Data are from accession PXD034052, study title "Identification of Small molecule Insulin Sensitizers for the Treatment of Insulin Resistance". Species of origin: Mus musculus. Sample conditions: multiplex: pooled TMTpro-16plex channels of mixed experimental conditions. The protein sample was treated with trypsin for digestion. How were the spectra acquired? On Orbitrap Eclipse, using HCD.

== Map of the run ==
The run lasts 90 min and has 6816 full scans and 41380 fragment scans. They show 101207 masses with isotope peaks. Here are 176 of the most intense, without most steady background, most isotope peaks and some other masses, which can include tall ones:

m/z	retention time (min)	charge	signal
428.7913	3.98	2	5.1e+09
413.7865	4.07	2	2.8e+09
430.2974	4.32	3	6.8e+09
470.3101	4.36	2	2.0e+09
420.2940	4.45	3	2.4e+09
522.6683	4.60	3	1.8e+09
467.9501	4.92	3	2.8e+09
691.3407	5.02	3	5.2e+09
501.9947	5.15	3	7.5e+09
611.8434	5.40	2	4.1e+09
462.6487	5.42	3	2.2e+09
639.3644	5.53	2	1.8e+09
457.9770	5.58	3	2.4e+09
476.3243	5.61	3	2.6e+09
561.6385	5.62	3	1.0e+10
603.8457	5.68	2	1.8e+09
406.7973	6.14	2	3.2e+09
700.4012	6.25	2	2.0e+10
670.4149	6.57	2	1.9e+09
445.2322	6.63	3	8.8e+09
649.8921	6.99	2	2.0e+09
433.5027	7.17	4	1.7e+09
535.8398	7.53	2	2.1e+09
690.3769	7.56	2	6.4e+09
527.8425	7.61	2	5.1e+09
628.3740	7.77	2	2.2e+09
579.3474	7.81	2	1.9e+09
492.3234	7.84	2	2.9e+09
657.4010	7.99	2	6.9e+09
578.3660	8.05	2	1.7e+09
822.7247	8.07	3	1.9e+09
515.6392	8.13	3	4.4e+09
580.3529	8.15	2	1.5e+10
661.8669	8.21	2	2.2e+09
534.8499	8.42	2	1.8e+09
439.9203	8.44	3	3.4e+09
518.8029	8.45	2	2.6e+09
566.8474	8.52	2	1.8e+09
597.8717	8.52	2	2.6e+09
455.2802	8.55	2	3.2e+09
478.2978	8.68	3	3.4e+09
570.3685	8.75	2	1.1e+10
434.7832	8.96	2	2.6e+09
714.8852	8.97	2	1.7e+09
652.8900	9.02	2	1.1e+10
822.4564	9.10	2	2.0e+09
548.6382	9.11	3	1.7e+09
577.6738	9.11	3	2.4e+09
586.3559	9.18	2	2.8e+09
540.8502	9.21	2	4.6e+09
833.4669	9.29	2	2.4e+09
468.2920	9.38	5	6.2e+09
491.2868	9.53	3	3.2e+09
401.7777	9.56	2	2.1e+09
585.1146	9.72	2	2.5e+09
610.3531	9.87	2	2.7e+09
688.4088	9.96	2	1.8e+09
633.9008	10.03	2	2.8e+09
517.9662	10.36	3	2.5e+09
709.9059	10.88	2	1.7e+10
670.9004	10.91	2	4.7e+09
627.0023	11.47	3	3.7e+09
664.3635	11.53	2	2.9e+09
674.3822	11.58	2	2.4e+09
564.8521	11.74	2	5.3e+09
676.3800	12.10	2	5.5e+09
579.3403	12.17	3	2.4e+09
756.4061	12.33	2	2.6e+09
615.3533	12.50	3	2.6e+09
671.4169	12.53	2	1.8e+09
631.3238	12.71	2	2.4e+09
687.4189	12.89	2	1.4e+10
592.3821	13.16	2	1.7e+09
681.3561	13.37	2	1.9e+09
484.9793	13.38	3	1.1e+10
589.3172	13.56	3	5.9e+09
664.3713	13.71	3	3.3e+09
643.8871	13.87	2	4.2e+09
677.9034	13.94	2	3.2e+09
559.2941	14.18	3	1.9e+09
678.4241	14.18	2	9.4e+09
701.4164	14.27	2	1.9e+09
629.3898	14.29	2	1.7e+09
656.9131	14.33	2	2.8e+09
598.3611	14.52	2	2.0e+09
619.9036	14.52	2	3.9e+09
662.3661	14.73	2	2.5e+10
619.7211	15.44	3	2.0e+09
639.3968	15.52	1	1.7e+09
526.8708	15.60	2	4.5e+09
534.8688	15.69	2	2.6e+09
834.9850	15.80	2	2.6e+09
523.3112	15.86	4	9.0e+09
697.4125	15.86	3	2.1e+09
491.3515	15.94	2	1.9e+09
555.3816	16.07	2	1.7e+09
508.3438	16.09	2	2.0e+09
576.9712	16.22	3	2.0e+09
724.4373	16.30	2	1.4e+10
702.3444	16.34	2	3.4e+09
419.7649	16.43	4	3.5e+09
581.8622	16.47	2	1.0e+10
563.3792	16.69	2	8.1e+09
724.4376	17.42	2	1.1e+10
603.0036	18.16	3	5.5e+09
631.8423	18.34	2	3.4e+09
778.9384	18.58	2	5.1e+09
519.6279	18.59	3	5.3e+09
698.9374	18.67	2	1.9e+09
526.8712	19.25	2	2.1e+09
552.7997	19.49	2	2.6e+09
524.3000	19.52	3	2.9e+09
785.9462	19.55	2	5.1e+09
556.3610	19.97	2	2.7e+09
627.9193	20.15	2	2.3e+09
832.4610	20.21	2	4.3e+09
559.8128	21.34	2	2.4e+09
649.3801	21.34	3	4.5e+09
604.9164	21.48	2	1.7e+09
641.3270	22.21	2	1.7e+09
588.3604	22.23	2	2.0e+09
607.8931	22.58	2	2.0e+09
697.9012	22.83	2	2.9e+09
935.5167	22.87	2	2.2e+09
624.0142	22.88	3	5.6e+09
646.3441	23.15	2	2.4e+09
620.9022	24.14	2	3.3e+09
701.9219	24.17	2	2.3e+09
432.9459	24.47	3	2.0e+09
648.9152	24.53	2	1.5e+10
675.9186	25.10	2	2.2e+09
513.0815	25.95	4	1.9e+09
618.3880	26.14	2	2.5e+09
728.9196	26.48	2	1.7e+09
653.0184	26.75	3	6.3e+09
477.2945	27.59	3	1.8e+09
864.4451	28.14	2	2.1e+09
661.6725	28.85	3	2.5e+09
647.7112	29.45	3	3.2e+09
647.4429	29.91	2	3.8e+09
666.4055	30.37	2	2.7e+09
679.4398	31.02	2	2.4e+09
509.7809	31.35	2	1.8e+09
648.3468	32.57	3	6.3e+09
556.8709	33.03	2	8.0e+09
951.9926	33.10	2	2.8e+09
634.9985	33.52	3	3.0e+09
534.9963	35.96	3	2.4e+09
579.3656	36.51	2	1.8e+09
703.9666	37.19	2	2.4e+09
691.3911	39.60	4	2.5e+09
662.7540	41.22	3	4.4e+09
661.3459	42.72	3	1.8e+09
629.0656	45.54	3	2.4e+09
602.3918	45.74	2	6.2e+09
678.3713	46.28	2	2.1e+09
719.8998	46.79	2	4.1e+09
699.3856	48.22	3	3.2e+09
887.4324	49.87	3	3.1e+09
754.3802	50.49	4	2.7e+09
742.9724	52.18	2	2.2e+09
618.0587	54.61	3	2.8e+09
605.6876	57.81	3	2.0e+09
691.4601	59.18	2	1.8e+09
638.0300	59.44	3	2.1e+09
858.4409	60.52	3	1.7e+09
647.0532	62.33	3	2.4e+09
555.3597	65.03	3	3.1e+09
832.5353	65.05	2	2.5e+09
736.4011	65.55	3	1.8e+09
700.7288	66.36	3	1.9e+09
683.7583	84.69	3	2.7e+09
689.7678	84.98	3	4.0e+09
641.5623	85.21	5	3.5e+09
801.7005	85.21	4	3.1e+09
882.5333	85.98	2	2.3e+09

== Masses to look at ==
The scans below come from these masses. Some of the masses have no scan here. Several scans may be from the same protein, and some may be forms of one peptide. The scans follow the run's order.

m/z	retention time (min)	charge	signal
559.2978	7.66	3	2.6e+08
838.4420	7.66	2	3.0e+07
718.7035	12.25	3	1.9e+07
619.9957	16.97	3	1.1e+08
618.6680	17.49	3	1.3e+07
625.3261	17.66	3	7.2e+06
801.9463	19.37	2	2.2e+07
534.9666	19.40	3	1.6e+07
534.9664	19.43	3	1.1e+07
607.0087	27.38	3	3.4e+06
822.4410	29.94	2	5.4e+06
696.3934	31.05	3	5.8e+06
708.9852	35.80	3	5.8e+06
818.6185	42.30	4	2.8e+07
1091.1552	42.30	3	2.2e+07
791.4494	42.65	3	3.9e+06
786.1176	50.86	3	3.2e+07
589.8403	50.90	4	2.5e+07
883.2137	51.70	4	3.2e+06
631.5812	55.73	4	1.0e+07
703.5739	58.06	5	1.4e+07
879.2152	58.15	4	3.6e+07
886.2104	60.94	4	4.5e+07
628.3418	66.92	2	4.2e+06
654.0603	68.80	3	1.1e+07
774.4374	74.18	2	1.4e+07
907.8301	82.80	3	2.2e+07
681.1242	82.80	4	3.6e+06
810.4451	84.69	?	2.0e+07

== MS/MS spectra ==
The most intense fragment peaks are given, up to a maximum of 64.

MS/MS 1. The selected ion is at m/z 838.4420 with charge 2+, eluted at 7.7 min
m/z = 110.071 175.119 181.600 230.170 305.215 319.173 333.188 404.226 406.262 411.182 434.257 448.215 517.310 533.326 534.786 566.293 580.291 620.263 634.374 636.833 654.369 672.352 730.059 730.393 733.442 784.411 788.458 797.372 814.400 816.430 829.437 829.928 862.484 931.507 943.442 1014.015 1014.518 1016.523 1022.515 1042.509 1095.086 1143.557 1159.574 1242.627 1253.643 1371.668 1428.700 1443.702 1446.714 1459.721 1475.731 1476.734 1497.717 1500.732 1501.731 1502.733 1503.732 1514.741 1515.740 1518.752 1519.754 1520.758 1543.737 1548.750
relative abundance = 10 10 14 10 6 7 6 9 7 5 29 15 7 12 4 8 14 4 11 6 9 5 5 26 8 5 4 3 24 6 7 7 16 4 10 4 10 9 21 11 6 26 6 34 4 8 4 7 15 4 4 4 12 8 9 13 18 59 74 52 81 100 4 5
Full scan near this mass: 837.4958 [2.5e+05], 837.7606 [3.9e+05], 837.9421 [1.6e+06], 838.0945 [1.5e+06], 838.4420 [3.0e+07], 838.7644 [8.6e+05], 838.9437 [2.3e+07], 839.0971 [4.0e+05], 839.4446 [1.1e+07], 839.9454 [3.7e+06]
Identified fragments:
175.12 y1
333.19 y3
404.23 y4
517.31 y5
654.37 y6
814.40 y7
943.44 y8
1042.51 y9
1143.56 y10
1242.63 y11
434.26 b1
533.33 b2
634.37 b3
733.44 b4
862.48 b5
1022.52 b6
1159.57 b7
580.29 b7^2+
636.83 b8^2+
672.35 b9^2+
319.17 y6-NH3^2+
797.37 y7-NH3
406.26 a1
829.44 precursor-H2O^2+
829.93 precursor-NH3^2+
411.18 internal C(+57.02)HI
110.07 immonium H
305.22 intact tag
First choice: (+304.21)-EVTVEC(+57.02)HIAGTR 0.99
Source protein: Sodium/potassium-transporting ATPase subunit beta-3 (Atp1b3, P97370)

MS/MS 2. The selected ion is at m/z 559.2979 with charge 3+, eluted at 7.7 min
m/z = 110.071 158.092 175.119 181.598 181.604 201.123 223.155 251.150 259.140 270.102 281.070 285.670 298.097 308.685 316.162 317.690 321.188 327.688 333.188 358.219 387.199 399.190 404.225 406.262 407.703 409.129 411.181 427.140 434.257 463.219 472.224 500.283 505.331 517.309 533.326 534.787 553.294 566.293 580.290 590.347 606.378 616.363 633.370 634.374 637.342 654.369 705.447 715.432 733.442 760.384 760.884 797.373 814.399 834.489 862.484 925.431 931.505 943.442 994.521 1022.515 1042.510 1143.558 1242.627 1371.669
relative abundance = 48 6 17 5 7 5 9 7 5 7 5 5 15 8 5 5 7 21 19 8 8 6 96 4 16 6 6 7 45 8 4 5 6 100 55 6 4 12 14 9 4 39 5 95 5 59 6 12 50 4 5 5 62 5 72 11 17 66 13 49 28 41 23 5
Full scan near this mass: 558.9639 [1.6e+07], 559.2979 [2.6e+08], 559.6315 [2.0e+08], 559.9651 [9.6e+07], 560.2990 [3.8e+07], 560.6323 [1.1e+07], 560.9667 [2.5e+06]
The same neutral mass as scan 1, at another charge and at about the same time. Shared peaks include scan 1's y4, y5, y6, y7, y8, y9, y10 and y11.
Identified fragments:
175.12 y1
333.19 y3
404.23 y4
517.31 y5
654.37 y6
327.69 y6^2+
814.40 y7
407.70 y7^2+
943.44 y8
472.22 y8^2+
1042.51 y9
1143.56 y10
1242.63 y11
434.26 b1
533.33 b2
634.37 b3
733.44 b4
862.48 b5
1022.52 b6
580.29 b7^2+
158.09 y1-NH3
259.14 y2-NH3
316.16 y3-NH3
387.20 y4-NH3
500.28 y5-NH3
637.34 y6-NH3
797.37 y7-NH3
399.19 y7-NH3^2+
925.43 y8-H2O
463.22 y8-H2O^2+
616.36 b3-H2O
715.43 b4-H2O
406.26 a1
505.33 a2
606.38 a3
705.45 a4
834.49 a5
994.52 a6
553.29 precursor-H2O^3+
201.12 internal VT
223.16 internal HI-CO
251.15 internal HI
270.10 internal C(+57.02)H-CO
298.10 internal C(+57.02)H
409.13 internal EC(+57.02)H-H2O
411.18 internal C(+57.02)HI
427.14 internal EC(+57.02)H
110.07 immonium H
First choice: (+304.21)-EVTVEC(+57.02)HIAGTR 0.99
Source protein: Sodium/potassium-transporting ATPase subunit beta-3 (Atp1b3, P97370)

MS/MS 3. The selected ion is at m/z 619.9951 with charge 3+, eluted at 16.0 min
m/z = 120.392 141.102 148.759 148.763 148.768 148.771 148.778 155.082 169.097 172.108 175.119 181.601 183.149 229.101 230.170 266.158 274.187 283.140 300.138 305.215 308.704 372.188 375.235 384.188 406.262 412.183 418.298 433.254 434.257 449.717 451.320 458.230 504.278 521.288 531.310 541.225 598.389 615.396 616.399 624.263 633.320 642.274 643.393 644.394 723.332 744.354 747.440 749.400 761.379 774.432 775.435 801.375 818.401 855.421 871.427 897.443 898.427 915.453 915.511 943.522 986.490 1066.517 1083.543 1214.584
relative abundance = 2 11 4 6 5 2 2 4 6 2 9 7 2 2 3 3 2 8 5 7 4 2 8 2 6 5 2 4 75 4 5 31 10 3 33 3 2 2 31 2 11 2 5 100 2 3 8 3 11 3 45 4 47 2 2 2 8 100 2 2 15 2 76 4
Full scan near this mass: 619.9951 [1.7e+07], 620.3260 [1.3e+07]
Identified fragments:
175.12 y1
274.19 y2
375.24 y3
504.28 y4
633.32 y5
761.38 y6
818.40 y7
915.45 y8
458.23 y8^2+
986.49 y9
1083.54 y10
1214.58 y11
434.26 b1
531.31 b2
644.39 b3
775.44 b4
943.52 b6
744.35 y6-NH3
372.19 y6-H2O^2+
801.38 y7-NH3
897.44 y8-H2O
898.43 y8-NH3
449.72 y8-NH3^2+
1066.52 y10-NH3
406.26 a1
616.40 a3
747.44 a4
141.10 internal PA-CO
155.08 internal PG
169.10 internal PA
229.10 internal MP
283.14 internal PGQ
300.14 internal MPA
412.18 internal PGQE
541.23 internal PGQEE
642.27 internal PGQEET
305.22 intact tag
First choice: (+304.21)-EPIMPAPGQEETVR 0.99
Source protein: Lipoma-preferred partner homolog (Lpp, Q8BFW7)

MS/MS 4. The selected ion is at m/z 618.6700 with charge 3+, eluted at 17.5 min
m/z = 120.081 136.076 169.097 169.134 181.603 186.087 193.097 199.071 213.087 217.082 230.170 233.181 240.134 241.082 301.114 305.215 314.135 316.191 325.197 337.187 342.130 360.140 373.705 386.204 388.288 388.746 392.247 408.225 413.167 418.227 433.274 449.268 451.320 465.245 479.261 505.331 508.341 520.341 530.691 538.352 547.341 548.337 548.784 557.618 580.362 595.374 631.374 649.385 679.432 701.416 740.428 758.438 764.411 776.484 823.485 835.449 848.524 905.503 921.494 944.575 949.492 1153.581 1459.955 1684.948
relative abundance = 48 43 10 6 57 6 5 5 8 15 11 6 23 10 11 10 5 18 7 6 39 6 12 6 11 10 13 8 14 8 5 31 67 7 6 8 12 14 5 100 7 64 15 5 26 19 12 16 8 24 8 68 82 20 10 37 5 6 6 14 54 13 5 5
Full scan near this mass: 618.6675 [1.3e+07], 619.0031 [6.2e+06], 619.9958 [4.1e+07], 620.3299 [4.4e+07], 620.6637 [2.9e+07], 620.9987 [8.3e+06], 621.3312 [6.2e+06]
Identified fragments:
451.32 y1
538.35 y2
701.42 y3
758.44 y4
905.50 y5
392.25 b1
449.27 b2
548.34 b3
649.39 b4
764.41 b5
835.45 b6
949.49 b7
1153.58 b9
740.43 y4-H2O
631.37 b4-H2O
520.34 a3
921.49 a7
186.09 internal AN
199.07 internal TD-H2O
217.08 internal TD
301.11 internal DAN
120.08 immonium F
136.08 immonium Y
305.22 intact tag
First choice: (+304.21)-SGVTDANFGYSK(+304.21) 0.99
Source protein: Sodium/potassium-transporting ATPase subunit beta-3 (Atp1b3, P97370)

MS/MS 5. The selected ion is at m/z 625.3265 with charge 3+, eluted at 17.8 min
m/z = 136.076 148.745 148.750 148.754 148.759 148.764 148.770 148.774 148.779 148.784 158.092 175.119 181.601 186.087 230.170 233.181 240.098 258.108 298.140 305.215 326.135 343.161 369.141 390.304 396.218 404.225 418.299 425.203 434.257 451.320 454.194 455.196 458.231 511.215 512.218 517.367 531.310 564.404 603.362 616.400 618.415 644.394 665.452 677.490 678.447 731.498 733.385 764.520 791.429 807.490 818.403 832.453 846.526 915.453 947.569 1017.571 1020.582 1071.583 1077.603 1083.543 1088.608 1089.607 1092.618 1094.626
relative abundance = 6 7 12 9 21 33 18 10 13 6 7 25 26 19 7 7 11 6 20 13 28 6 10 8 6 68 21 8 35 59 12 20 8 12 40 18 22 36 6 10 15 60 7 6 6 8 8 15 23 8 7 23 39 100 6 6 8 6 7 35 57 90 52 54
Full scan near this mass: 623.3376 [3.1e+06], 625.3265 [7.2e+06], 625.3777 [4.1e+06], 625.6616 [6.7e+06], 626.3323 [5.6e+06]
Compared with scan 3, this peptide measures about 15.99 Da heavier. Shared peaks include scan 3's b1, b2, b3, y1, y7, y8, y8^2+ and y10. Moved by the same mass: that scan's b4 to 791.43.
Identified fragments:
175.12 y1
818.40 y7
915.45 y8
458.23 y8^2+
1083.54 y10
434.26 b1
531.31 b2
644.39 b3
791.43 b4
158.09 y1-NH3
616.40 a3
305.22 intact tag
First choice: (+304.21)-EPIM(+15.99)PAPGQEETVR 0.99
Source protein: Lipoma-preferred partner homolog (Lpp, Q8BFW7)

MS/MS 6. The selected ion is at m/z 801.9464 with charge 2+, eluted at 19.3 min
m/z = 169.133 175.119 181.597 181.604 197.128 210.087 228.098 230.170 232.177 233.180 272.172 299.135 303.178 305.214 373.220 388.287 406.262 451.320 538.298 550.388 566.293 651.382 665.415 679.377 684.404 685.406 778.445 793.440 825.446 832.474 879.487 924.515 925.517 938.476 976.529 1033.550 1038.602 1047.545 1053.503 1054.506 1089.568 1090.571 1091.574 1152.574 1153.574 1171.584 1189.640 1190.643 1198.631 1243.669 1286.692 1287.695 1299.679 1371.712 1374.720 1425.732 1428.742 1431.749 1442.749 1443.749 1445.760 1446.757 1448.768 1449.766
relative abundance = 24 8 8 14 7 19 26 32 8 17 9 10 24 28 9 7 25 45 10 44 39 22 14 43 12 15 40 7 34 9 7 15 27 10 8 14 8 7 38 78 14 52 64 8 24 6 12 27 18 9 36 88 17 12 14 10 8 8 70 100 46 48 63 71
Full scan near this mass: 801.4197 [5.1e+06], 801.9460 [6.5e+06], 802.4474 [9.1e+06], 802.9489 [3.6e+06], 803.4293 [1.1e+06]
Identified fragments:
451.32 y1
550.39 y2
665.42 y3
825.45 y4
924.52 y5
406.26 b1
566.29 b2
679.38 b3
778.45 b4
938.48 b5
1053.50 b6
1152.57 b7
538.30 a2
651.38 a3
793.44 precursor-NH3^2+
305.21 intact tag
First choice: (+304.21)-TC(+57.02)IVC(+57.02)DVK(+304.21) 0.99
Source protein: Lipoma-preferred partner homolog (Lpp, Q8BFW7)

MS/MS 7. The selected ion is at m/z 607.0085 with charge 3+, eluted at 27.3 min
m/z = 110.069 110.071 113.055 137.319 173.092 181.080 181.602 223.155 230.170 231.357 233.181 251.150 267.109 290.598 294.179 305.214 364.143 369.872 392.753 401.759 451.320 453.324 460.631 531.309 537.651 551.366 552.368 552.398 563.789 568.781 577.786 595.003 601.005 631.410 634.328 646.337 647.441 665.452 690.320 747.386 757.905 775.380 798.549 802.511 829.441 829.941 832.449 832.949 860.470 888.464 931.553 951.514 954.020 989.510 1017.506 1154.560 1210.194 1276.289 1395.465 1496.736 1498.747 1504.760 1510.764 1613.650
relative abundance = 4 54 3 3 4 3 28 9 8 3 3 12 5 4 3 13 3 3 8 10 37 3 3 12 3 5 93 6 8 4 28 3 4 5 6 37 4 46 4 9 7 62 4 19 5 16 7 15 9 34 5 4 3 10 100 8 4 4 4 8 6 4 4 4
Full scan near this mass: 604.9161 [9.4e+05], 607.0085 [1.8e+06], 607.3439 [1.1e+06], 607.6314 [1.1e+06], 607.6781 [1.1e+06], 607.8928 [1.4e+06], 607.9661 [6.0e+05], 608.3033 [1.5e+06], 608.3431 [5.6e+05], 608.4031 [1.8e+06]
Identified fragments:
451.32 y1
552.37 y2
665.45 y3
802.51 y4
401.76 y4^2+
931.55 y5
531.31 b2
646.34 b3
775.38 b4
888.46 b5
1017.51 b6
1154.56 b7
577.79 b7^2+
634.33 b8^2+
647.44 y3-H2O
392.75 y4-H2O^2+
568.78 b7-H2O^2+
747.39 a4
860.47 a5
989.51 a6
601.01 precursor-H2O^3+
223.16 internal HL-CO
251.15 internal HL
267.11 internal EH
110.07 immonium H
305.21 intact tag
First choice: (+304.21)-PEDELEHLTK(+304.21) 0.99
Source protein: Lipoma-preferred partner homolog (Lpp, Q8BFW7)

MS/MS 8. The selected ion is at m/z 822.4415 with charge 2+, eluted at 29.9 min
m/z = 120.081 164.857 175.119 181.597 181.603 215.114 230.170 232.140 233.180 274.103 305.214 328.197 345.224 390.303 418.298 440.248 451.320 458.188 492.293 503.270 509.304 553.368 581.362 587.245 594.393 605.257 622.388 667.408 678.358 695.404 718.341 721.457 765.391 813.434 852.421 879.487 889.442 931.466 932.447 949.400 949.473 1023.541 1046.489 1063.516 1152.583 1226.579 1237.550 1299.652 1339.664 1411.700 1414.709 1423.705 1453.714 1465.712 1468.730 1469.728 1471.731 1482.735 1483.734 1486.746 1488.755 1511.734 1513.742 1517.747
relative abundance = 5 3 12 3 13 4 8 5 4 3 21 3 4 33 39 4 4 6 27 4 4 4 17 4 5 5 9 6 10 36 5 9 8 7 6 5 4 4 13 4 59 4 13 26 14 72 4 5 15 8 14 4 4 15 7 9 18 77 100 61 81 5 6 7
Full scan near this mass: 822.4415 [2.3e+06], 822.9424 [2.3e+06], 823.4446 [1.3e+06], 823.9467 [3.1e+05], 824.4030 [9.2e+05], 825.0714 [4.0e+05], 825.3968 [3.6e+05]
Identified fragments:
175.12 y1
232.14 y2
345.22 y3
492.29 y4
678.36 y6
765.39 y7
852.42 y8
949.47 y9
1063.52 y10
1226.58 y11
418.30 b1
581.36 b2
695.40 b3
879.49 b5
1023.54 b7
1152.58 b8
1299.65 b9
215.11 y2-NH3
328.20 y3-NH3
931.47 y9-H2O
932.45 y9-NH3
1046.49 y10-NH3
390.30 a1
553.37 a2
667.41 a3
813.43 precursor-H2O^2+
274.10 internal SGE
458.19 internal PSSGE
605.26 internal PSSGEF
120.08 immonium F
305.21 intact tag
First choice: (+304.21)-IYNPSSGEFLGR 0.99
Source protein: Sodium/potassium-transporting ATPase subunit beta-3 (Atp1b3, P97370)

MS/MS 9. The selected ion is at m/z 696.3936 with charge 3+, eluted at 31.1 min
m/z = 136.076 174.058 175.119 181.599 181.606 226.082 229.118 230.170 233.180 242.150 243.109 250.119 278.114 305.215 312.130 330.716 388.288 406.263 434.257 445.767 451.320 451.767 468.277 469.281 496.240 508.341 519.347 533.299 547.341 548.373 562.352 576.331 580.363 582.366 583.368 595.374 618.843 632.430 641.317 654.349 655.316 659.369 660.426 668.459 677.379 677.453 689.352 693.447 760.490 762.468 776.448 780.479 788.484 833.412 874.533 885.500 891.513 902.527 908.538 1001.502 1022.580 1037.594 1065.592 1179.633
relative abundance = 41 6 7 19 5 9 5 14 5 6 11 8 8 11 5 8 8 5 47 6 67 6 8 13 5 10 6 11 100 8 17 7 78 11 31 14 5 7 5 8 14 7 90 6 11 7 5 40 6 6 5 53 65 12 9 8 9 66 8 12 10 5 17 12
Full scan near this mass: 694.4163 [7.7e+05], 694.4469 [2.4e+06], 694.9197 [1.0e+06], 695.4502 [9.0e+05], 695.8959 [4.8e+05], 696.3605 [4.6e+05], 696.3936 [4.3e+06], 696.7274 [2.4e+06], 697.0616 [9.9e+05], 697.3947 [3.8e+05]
Identified fragments:
451.32 y1
580.36 y2
693.45 y3
780.48 y4
908.54 y5
1022.58 y6
434.26 b1
547.34 b2
660.43 b3
788.48 b4
902.53 b5
1065.59 b6
1179.63 b7
562.35 y2-H2O
762.47 y4-H2O
891.51 y5-NH3
445.77 y5-H2O^2+
885.50 b5-NH3
406.26 a1
519.35 a2
632.43 a3
760.49 a4
874.53 a5
1037.59 a6
242.15 internal LQ
243.11 internal QN
250.12 internal NY-CO
278.11 internal NY
136.08 immonium Y
305.22 intact tag
First choice: (+304.21)-EILQNYNQSLEK(+304.21) 0.99
Source protein: Superkiller complex protein 3 (Skic3, F8VPK0)

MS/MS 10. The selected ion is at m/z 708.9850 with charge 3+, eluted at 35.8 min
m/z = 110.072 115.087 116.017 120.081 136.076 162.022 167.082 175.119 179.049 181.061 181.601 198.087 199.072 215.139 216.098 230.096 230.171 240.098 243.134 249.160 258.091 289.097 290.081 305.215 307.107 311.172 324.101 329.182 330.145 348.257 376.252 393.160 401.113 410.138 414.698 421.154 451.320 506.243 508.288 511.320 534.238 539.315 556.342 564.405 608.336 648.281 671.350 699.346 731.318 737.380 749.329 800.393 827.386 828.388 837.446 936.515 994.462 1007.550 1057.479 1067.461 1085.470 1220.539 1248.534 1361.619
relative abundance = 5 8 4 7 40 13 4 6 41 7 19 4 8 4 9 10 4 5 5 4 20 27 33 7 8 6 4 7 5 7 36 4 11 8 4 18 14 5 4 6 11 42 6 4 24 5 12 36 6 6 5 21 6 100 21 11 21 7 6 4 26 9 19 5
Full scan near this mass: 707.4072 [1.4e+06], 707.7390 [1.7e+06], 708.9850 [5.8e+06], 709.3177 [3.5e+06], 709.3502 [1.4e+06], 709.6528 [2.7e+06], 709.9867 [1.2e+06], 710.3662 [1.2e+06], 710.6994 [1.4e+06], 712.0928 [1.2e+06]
Identified fragments:
179.05 y1
307.11 y2
376.25 b1
539.32 b2
699.35 b3
828.39 b4
1085.47 b6
1248.53 b7
1361.62 b8
289.10 y2-H2O
290.08 y2-NH3
1067.46 b6-H2O
348.26 a1
511.32 a2
671.35 a3
800.39 a4
1057.48 a6
1220.54 a7
198.09 internal NT-H2O
215.14 internal TL
216.10 internal NT
230.10 internal PC(+57.02)-CO
243.13 internal LE
258.09 internal PC(+57.02)
311.17 internal INT-H2O
324.10 internal YC(+57.02)
329.18 internal INT
421.15 internal PC(+57.02)Y
534.24 internal PC(+57.02)YI
648.28 internal PC(+57.02)YIN
749.33 internal PC(+57.02)YINT
136.08 immonium Y
305.22 intact tag
First choice: (+304.21)-AYC(+57.02)EPC(+57.02)YINTLEQC(+57.02) 0.99
Source protein: Lipoma-preferred partner homolog (Lpp, Q8BFW7)

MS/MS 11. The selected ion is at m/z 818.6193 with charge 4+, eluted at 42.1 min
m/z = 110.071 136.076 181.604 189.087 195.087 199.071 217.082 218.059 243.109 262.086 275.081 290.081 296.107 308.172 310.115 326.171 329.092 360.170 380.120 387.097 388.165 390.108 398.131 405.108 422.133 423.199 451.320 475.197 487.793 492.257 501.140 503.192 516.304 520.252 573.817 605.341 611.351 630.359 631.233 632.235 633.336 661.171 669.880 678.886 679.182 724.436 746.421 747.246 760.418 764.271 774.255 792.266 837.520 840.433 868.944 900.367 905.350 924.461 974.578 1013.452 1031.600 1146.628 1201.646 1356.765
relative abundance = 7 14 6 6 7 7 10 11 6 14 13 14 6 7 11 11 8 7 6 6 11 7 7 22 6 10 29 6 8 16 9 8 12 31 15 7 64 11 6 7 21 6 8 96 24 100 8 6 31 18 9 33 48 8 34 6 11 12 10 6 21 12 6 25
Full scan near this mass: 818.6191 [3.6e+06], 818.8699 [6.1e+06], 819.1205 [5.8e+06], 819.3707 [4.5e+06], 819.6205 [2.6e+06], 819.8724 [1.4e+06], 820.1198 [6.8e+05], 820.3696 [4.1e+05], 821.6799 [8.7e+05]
Identified fragments:
451.32 y1
611.35 y2
724.44 y3
837.52 y4
974.58 y5
487.79 y5^2+
1031.60 y6
516.30 y6^2+
1146.63 y7
573.82 y7^2+
630.36 y8^2+
1356.77 y9
678.89 y9^2+
760.42 y10^2+
840.43 y11^2+
868.94 y12^2+
290.08 b2
405.11 b3
679.18 b6
792.27 b7
905.35 b8
669.88 y9-H2O^2+
924.46 y13-NH3^2+
387.10 b3-H2O
661.17 b6-H2O
774.26 b7-H2O
262.09 a2
764.27 a7
189.09 internal SE-CO
195.09 internal GH
199.07 internal SE-H2O
217.08 internal SE
218.06 internal C(+57.02)G
243.11 internal NQ
275.08 internal C(+57.02)GG
308.17 internal GHI
310.12 internal DGH
326.17 internal PLD
388.17 internal C(+57.02)GGL
390.11 internal DC(+57.02)GG
423.20 internal LDGH
520.25 internal PLDGH
633.34 internal PLDGHI
110.07 immonium H
136.08 immonium Y
First choice: C(+57.02)EDC(+57.02)GGLLSEGDNQGC(+57.02)YPLDGHILC(+57.02)K(+304.21) 0.99
Source protein: Lipoma-preferred partner homolog (Lpp, Q8BFW7)

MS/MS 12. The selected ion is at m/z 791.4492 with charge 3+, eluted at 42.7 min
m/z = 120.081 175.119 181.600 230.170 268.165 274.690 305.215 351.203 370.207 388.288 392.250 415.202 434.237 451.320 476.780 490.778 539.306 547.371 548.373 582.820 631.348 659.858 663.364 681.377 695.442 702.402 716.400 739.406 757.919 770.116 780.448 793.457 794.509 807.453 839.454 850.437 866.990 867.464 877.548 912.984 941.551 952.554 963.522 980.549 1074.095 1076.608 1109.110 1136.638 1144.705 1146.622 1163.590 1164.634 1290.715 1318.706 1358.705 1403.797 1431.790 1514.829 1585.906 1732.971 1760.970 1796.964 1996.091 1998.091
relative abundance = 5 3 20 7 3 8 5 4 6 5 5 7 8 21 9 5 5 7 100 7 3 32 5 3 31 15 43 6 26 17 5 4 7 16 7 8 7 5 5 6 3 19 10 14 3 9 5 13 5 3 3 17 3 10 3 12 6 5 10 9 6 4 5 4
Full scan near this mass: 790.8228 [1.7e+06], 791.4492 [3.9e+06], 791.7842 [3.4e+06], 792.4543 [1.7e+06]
Identified fragments:
451.32 y1
548.37 y2
274.69 y2^2+
695.44 y3
794.51 y4
941.55 y5
739.41 b3
370.21 b3^2+
867.46 b4
434.24 b4^2+
980.55 b5
490.78 b5^2+
539.31 b6^2+
1164.63 b7
582.82 b7^2+
631.35 b8^2+
1318.71 b9
659.86 b9^2+
1431.79 b10
716.40 b10^2+
839.45 b12^2+
912.98 b13^2+
877.55 y5-CH4SO
1144.71 y8-CH4SO
850.44 b4-NH3
963.52 b5-NH3
1146.62 b7-H2O
1514.83 b11-CH4SO
1760.97 b13-CH4SO
952.55 a5
1136.64 a7
1290.72 a9
1403.80 a10
770.12 precursor-CH4SO^3+
268.17 internal PGL
415.20 internal PGLM(+15.99)
120.08 immonium F
305.22 intact tag
First choice: (+304.21)-YRDQIPSPGLM(+15.99)VFPK(+304.21) 0.99
Source protein: Sodium/potassium-transporting ATPase subunit beta-3 (Atp1b3, P97370)

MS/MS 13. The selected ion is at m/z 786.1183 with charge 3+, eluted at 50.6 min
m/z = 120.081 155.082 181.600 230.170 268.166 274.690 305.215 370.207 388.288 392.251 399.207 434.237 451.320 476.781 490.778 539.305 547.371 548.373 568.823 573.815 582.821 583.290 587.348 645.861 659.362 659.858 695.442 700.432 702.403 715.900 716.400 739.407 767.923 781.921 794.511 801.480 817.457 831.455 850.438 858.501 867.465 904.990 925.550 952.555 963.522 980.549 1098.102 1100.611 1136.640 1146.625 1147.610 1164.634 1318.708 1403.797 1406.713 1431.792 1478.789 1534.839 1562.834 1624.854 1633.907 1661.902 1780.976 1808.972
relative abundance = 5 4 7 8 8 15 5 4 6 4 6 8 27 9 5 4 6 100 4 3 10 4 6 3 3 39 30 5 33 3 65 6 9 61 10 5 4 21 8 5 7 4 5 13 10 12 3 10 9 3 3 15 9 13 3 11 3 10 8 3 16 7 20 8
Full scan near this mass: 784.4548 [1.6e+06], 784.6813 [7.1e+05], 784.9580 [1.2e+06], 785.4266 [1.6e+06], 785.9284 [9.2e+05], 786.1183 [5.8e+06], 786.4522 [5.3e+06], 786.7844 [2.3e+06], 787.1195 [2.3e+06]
Against scan 12, the neutral mass is about 15.99 Da lighter. Shared peaks include that scan's b9^2+, b10, b10^2+, y1, y2, y2^2+, y3 and y4. Shifted by that mass, divided by the ion's charge: that scan's b12^2+ to 831.46, b13^2+ to 904.99, y5 to 925.55.
Identified fragments:
451.32 y1
548.37 y2
274.69 y2^2+
695.44 y3
794.51 y4
925.55 y5
739.41 b3
370.21 b3^2+
867.47 b4
434.24 b4^2+
980.55 b5
490.78 b5^2+
539.31 b6^2+
1164.63 b7
582.82 b7^2+
1318.71 b9
659.86 b9^2+
1431.79 b10
716.40 b10^2+
1562.83 b11
781.92 b11^2+
1661.90 b12
831.46 b12^2+
1808.97 b13
904.99 b13^2+
850.44 b4-NH3
963.52 b5-NH3
1146.63 b7-H2O
1147.61 b7-NH3
573.82 b7-H2O^2+
952.56 a5
1136.64 a7
1403.80 a10
1534.84 a11
1633.91 a12
1780.98 a13
155.08 internal PG
268.17 internal PGL
399.21 internal PGLM
583.29 internal PSPGLM
120.08 immonium F
305.22 intact tag
First choice: (+304.21)-YRDQIPSPGLMVFPK(+304.21) 0.99
Source protein: Sodium/potassium-transporting ATPase subunit beta-3 (Atp1b3, P97370)

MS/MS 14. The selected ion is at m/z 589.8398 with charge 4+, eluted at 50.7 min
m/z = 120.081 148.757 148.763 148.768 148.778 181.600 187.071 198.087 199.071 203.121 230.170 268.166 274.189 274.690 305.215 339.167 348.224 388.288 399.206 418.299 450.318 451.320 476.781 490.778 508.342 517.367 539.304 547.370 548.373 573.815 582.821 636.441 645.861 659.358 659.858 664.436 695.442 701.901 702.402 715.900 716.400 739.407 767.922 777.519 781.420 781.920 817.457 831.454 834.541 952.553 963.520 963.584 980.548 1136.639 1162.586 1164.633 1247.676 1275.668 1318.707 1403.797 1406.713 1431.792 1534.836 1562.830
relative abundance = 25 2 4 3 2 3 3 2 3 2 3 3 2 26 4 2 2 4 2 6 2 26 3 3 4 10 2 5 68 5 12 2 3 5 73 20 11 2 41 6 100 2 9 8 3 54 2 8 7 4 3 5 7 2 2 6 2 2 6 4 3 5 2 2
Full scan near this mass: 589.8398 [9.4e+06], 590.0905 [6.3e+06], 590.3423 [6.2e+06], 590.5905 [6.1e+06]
Same neutral mass as scan 13, in a different charge state and at about the same time. The peaks in common include scan 13's b10^2+, b11, b11^2+, b12^2+, y1, y2, y2^2+ and y3.
Identified fragments:
451.32 y1
548.37 y2
274.69 y2^2+
695.44 y3
348.22 y3^2+
739.41 b3
980.55 b5
490.78 b5^2+
539.30 b6^2+
1164.63 b7
582.82 b7^2+
1318.71 b9
659.86 b9^2+
1431.79 b10
716.40 b10^2+
1562.83 b11
781.92 b11^2+
831.45 b12^2+
963.52 b5-NH3
573.82 b7-H2O^2+
952.55 a5
1136.64 a7
1403.80 a10
1534.84 a11
268.17 internal PGL
339.17 internal PSPG
399.21 internal PGLM
120.08 immonium F
305.22 intact tag
First choice: (+304.21)-YRDQIPSPGLMVFPK(+304.21) 0.99
Source protein: Sodium/potassium-transporting ATPase subunit beta-3 (Atp1b3, P97370)

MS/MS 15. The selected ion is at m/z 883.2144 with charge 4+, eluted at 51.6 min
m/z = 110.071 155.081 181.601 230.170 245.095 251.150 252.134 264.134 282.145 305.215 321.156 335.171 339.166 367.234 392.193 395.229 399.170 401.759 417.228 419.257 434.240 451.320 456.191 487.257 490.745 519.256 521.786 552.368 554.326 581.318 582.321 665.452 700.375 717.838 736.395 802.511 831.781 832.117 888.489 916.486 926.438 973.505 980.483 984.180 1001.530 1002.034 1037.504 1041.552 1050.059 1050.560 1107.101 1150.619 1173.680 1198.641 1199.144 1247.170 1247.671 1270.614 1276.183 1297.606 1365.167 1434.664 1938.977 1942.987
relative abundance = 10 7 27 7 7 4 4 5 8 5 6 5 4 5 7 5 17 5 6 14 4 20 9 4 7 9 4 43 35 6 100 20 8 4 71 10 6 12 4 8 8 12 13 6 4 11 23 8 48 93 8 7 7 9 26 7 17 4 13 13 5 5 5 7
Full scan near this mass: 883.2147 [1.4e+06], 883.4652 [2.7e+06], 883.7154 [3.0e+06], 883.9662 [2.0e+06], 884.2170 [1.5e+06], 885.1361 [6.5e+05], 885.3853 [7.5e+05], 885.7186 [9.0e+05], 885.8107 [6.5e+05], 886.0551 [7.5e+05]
Against scan 7, this peptide measures about 1710.82 Da heavier. Recurring here: scan 7's y1, y2, y3, y4 and y4^2+.
Identified fragments:
451.32 y1
552.37 y2
665.45 y3
802.51 y4
401.76 y4^2+
1173.68 y7
1001.53 y14^2+
1050.06 y15^2+
700.38 y15^3+
1198.64 y18^2+
1247.17 y19^2+
831.78 y19^3+
419.26 b2
582.32 b3
736.40 b5
980.48 b7
1037.50 b8
1041.55 y15-NH3^2+
916.49 b7-CH4SO
973.51 b8-CH4SO
554.33 a3
155.08 internal PG
245.10 internal PM(+15.99)
251.15 internal HL
252.13 internal PGP
264.13 internal PPS-H2O
282.15 internal PPS
339.17 internal GPPS
395.23 internal PPSI
399.17 internal PGPM(+15.99)
456.19 internal PGPM(+15.99)G
110.07 immonium H
305.22 intact tag
832.12 y19^3+ M+1
1050.56 y15^2+ M+1
1247.67 y19^2+ M+1
First choice: (+304.21)-GGYPGPM(+15.99)GPPSIPPSFRPEDELEHLTK(+304.21) 0.99
Source protein: Lipoma-preferred partner homolog (Lpp, Q8BFW7)

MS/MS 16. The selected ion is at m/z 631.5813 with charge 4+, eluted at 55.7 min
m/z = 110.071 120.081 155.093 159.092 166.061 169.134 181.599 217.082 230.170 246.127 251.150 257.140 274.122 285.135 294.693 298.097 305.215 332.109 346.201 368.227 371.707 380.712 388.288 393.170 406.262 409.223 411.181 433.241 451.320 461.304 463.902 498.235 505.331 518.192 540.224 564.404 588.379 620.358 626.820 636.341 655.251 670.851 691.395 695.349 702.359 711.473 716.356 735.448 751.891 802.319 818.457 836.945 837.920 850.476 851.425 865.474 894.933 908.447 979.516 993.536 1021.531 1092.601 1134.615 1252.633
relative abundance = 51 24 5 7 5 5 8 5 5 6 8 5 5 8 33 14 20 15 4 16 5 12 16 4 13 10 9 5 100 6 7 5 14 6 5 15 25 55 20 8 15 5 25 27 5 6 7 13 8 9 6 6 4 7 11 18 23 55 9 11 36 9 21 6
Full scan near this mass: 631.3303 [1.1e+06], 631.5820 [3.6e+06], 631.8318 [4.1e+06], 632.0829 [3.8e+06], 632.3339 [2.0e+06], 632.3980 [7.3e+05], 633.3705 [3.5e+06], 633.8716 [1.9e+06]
Identified fragments:
451.32 y1
588.38 y2
294.69 y2^2+
735.45 y3
368.23 y3^2+
850.48 y4
979.52 y5
1092.60 y6
1252.63 y7
626.82 y7^2+
695.35 y8^2+
463.90 y8^3+
751.89 y9^2+
836.95 y11^2+
406.26 b1
505.33 b2
620.36 b3
691.40 b4
851.43 b5
908.45 b6
1021.53 b7
1134.62 b8
636.34 b9^2+
716.36 b10^2+
894.93 b13^2+
993.54 a7
246.13 internal C(+57.02)I-CO
251.15 internal IH
257.14 internal FH-CO
274.12 internal C(+57.02)I
285.14 internal FH
298.10 internal HC(+57.02)
411.18 internal IHC(+57.02)
518.19 internal C(+57.02)IED
540.22 internal HC(+57.02)IE
110.07 immonium H
120.08 immonium F
305.22 intact tag
First choice: (+304.21)-TVDAC(+57.02)GLIHC(+57.02)IEDFHK(+304.21) 0.99
Source protein: Lipoma-preferred partner homolog (Lpp, Q8BFW7)

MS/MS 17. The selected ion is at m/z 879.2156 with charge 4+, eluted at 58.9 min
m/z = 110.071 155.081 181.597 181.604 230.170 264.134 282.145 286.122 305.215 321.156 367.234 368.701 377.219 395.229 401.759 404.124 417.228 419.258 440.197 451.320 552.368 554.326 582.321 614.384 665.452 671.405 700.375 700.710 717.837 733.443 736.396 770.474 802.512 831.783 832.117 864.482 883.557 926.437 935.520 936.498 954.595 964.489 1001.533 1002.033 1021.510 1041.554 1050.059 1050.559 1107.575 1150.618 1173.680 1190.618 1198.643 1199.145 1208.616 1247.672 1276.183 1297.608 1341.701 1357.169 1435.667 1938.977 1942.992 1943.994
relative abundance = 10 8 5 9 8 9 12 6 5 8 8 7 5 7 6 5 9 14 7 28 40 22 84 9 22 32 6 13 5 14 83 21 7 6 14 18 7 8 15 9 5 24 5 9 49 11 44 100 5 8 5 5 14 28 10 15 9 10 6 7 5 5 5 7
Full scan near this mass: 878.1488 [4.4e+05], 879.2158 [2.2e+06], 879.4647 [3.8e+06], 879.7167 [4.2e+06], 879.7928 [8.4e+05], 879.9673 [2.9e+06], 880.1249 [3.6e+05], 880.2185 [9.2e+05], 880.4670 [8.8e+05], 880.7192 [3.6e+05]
Relative to scan 15, the neutral mass is about 16.00 Da lighter. Shared peaks include scan 15's y4, y4^2+, y7, y14^2+, y15^2+, y15^3+, y18^2+ and y19^3+. Shifted by that mass: that scan's b7 to 964.49, b8 to 1021.51.
Identified fragments:
451.32 y1
552.37 y2
665.45 y3
802.51 y4
401.76 y4^2+
1173.68 y7
1001.53 y14^2+
1050.06 y15^2+
700.38 y15^3+
1198.64 y18^2+
831.78 y19^3+
419.26 b2
582.32 b3
736.40 b5
964.49 b7
1021.51 b8
1041.55 y15-NH3^2+
554.33 a3
936.50 a7
155.08 internal PG
264.13 internal PPS-H2O
282.15 internal PPS
286.12 internal GPM
395.23 internal PPSI
440.20 internal PGPMG
110.07 immonium H
305.22 intact tag
700.71 y15^3+ M+1
832.12 y19^3+ M+1
1002.03 y14^2+ M+1
1050.56 y15^2+ M+1
1199.15 y18^2+ M+1
First choice: (+304.21)-GGYPGPMGPPSIPPSFRPEDELEHLTK(+304.21) 0.99
Source protein: Lipoma-preferred partner homolog (Lpp, Q8BFW7)

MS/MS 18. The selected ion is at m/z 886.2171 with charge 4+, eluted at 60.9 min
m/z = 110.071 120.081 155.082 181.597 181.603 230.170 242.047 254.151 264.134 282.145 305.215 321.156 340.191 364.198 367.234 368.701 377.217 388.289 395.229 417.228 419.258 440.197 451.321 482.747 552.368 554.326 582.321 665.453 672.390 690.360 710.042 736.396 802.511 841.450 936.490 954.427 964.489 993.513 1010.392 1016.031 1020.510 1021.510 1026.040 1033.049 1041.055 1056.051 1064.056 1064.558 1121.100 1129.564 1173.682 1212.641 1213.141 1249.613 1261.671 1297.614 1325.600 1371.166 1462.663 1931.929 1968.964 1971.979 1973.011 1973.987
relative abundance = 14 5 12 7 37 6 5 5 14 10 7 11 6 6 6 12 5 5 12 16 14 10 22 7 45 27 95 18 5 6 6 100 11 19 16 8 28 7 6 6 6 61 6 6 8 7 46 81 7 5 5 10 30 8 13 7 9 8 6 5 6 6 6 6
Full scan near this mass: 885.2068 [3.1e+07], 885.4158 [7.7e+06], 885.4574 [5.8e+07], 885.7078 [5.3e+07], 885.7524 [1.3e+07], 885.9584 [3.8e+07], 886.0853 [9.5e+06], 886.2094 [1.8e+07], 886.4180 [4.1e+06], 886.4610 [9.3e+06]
Compared with scan 17, this peptide measures about 28.01 Da heavier. The peaks in common include scan 17's b5, b7, b8, y1, y2, y3, y4 and y7. Shifted by that mass, divided by the ion's charge: that scan's y15^2+ to 1064.06, y18^2+ to 1212.64.
Identified fragments:
451.32 y1
552.37 y2
665.45 y3
802.51 y4
1173.68 y7
1064.06 y15^2+
1212.64 y18^2+
419.26 b2
582.32 b3
736.40 b5
964.49 b7
1021.51 b8
1249.61 b21^2+
554.33 a3
936.49 a7
993.51 a8
155.08 internal PG
264.13 internal PPS-H2O
282.15 internal PPS
395.23 internal PPSI
440.20 internal PGPMG
110.07 immonium H
120.08 immonium F
305.22 intact tag
1064.56 y15^2+ M+1
First choice: (+304.21)-GGYPGPMGPPSIPPS(+27.99)FRPEDELEHLTK(+304.21) 0.75
Source protein: Lipoma-preferred partner homolog (Lpp, Q8BFW7), if the peptide is right

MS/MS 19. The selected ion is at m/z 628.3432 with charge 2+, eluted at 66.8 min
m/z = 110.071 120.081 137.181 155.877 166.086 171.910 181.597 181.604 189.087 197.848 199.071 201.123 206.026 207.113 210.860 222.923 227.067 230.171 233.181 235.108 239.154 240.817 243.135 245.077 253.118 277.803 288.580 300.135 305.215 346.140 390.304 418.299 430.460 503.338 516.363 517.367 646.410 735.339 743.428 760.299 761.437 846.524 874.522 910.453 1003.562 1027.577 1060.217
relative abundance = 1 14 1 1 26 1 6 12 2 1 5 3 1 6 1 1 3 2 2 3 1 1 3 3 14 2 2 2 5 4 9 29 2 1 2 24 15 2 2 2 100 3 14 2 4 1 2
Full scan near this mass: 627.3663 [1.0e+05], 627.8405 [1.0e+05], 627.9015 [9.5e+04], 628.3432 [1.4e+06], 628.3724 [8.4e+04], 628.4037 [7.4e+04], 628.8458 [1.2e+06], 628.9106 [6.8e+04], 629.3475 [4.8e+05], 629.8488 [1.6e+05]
Identified fragments:
166.09 y1
253.12 y2
418.30 b1
517.37 b2
646.41 b3
761.44 b4
874.52 b5
1003.56 b6
235.11 y2-H2O
743.43 b4-H2O
390.30 a1
846.52 a5
227.07 internal ED-H2O
243.14 internal LE
245.08 internal ED
120.08 immonium F
305.22 intact tag
First choice: (+304.21)-LVEDLESF 0.99
Source protein: Sodium/potassium-transporting ATPase subunit beta-3 (Atp1b3, P97370)

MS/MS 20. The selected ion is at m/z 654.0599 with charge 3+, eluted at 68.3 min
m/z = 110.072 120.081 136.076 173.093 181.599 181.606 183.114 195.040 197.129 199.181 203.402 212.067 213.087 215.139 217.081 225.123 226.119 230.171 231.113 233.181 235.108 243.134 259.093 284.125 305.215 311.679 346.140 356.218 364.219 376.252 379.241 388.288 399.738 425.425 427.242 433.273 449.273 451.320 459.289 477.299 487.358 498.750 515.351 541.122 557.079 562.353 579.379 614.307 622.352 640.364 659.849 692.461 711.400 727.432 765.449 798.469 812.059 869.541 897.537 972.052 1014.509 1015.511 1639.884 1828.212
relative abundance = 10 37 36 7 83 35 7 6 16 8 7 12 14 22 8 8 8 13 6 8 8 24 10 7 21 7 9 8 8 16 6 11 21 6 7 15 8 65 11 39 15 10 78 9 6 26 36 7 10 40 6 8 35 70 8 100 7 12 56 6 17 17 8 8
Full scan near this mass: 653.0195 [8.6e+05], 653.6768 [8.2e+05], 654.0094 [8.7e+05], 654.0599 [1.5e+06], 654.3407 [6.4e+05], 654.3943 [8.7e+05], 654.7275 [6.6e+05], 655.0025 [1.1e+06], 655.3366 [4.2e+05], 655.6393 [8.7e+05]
Identified fragments:
451.32 y1
579.38 y2
692.46 y3
515.35 b2
727.43 b4
798.47 b5
897.54 b6
562.35 y2-NH3
487.36 a2
869.54 a6
284.13 internal PDA
305.22 intact tag
First choice: (+304.21)-PLPDAVLEELQK(+304.21) 0.99
Source protein: Superkiller complex protein 3 (Skic3, F8VPK0)

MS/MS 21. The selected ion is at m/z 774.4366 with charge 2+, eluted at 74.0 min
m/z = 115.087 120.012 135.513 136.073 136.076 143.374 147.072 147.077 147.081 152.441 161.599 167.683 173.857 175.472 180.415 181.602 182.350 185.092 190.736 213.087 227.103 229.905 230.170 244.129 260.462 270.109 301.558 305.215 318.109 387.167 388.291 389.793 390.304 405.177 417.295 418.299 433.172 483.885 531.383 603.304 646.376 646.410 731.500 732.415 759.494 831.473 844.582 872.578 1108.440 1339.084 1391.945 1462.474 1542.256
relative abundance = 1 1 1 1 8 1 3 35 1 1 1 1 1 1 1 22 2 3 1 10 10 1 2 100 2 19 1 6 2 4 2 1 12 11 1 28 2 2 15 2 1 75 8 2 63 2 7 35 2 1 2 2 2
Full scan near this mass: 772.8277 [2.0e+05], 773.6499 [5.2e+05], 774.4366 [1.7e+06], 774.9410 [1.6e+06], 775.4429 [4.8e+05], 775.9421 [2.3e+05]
Identified fragments:
147.08 y1
244.13 y2
418.30 b1
531.38 b2
646.41 b3
759.49 b4
872.58 b5
227.10 y2-NH3
390.30 a1
731.50 a4
844.58 a5
185.09 internal PD-CO
213.09 internal PD
270.11 internal PDG
433.17 internal PDGY
136.08 immonium Y
305.22 intact tag
First choice: (+304.21)-IIDLIPDGYPQ 0.99
Source protein: Sodium/potassium-transporting ATPase subunit beta-3 (Atp1b3, P97370)

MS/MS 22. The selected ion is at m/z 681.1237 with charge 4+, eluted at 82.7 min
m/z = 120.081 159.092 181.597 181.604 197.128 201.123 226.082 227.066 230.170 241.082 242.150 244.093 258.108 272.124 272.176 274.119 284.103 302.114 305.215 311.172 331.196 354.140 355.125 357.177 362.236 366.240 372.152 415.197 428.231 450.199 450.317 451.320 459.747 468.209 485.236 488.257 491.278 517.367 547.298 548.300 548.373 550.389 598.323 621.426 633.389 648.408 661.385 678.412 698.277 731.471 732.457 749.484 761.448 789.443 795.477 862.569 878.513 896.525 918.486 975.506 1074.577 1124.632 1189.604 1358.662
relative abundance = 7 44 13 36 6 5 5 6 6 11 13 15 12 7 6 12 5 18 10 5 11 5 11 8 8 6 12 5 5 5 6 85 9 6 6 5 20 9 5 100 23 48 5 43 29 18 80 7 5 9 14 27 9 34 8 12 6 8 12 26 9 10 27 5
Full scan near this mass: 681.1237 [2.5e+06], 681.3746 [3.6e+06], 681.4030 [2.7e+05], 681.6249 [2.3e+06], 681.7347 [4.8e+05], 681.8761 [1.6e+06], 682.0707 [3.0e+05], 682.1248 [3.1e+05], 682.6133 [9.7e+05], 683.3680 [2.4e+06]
Identified fragments:
451.32 y1
550.39 y2
621.43 y3
749.48 y4
862.57 y5
362.24 b1
491.28 b2
548.30 b3
661.39 b4
789.44 b5
918.49 b6
975.51 b7
1074.58 b8
1189.60 b9
731.47 y4-H2O
732.46 y4-NH3
1358.66 b10-NH3
633.39 a4
761.45 a5
242.15 internal LQ
244.09 internal QD
258.11 internal QE
272.12 internal GVD
274.12 internal DW-CO
302.11 internal DW
357.18 internal LQD
372.15 internal QDQ
415.20 internal DWL
428.23 internal WLQ
485.24 internal LQDQ
159.09 immonium W
305.22 intact tag
First choice: (+304.21)-GEGLQEGVDWLQDQIQAVK(+304.21) 0.99
Source protein: ADP-ribosylation factor-like protein 6 (Arl6, O88848)

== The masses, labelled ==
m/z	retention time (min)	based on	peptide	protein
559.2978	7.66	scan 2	(+304.21)-EVTVEC(+57.02)HIAGTR	Atp1b3
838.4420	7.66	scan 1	(+304.21)-EVTVEC(+57.02)HIAGTR	Atp1b3
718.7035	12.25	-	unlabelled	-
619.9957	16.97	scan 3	(+304.21)-EPIMPAPGQEETVR	Lpp
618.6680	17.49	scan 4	(+304.21)-SGVTDANFGYSK(+304.21)	Atp1b3
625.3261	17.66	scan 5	(+304.21)-EPIM(+15.99)PAPGQEETVR	Lpp
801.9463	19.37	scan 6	(+304.21)-TC(+57.02)IVC(+57.02)DVK(+304.21)	Lpp
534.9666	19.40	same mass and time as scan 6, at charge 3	(+304.21)-TC(+57.02)IVC(+57.02)DVK(+304.21)	Lpp
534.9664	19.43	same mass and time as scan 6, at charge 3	(+304.21)-TC(+57.02)IVC(+57.02)DVK(+304.21)	Lpp
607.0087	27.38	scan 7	(+304.21)-PEDELEHLTK(+304.21)	Lpp
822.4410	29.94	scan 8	(+304.21)-IYNPSSGEFLGR	Atp1b3
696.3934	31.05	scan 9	(+304.21)-EILQNYNQSLEK(+304.21)	Skic3
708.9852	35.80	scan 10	(+304.21)-AYC(+57.02)EPC(+57.02)YINTLEQC(+57.02)	Lpp
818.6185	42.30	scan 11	C(+57.02)EDC(+57.02)GGLLSEGDNQGC(+57.02)YPLDGHILC(+57.02)K(+304.21)	Lpp
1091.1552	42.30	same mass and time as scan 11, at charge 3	C(+57.02)EDC(+57.02)GGLLSEGDNQGC(+57.02)YPLDGHILC(+57.02)K(+304.21)	Lpp
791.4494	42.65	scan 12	(+304.21)-YRDQIPSPGLM(+15.99)VFPK(+304.21)	Atp1b3
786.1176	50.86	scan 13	(+304.21)-YRDQIPSPGLMVFPK(+304.21)	Atp1b3
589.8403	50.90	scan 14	(+304.21)-YRDQIPSPGLMVFPK(+304.21)	Atp1b3
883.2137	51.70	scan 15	(+304.21)-GGYPGPM(+15.99)GPPSIPPSFRPEDELEHLTK(+304.21)	Lpp
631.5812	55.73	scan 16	(+304.21)-TVDAC(+57.02)GLIHC(+57.02)IEDFHK(+304.21)	Lpp
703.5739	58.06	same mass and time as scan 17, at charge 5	(+304.21)-GGYPGPMGPPSIPPSFRPEDELEHLTK(+304.21)	Lpp
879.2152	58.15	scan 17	(+304.21)-GGYPGPMGPPSIPPSFRPEDELEHLTK(+304.21)	Lpp
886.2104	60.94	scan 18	(+304.21)-GGYPGPMGPPSIPPS(+27.99)FRPEDELEHLTK(+304.21) (uncertain)	Lpp, if the peptide is right
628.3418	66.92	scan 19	(+304.21)-LVEDLESF	Atp1b3
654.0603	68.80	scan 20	(+304.21)-PLPDAVLEELQK(+304.21)	Skic3
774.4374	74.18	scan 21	(+304.21)-IIDLIPDGYPQ	Atp1b3
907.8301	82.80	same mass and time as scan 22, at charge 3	(+304.21)-GEGLQEGVDWLQDQIQAVK(+304.21)	Arl6
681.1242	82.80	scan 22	(+304.21)-GEGLQEGVDWLQDQIQAVK(+304.21)	Arl6
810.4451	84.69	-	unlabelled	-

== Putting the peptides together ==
- Scans 1, 2, 4, 8, 12, 13, 14, 19 and 21: 6 peptides of Sodium/potassium-transporting ATPase subunit beta-3 (Atp1b3, P97370). These scans cover residues 20-31, 72-86, 106-113, 155-166, 178-188 and 244-255 of its 278 residues.
- Scans 3, 5, 6, 7, 10, 11, 15, 16 and 17: 7 peptides of Lipoma-preferred partner homolog (Lpp, Q8BFW7). These scans cover residues 373-399, 444-451, 464-477, 516-531, 542-555 and 570-595 of its 613 residues. Scan 18 may belong here too.
- Scans 9 and 20: 2 peptides of Superkiller complex protein 3 (Skic3, F8VPK0). These scans cover residues 1314-1325 and 1379-1390 of its 1563 residues.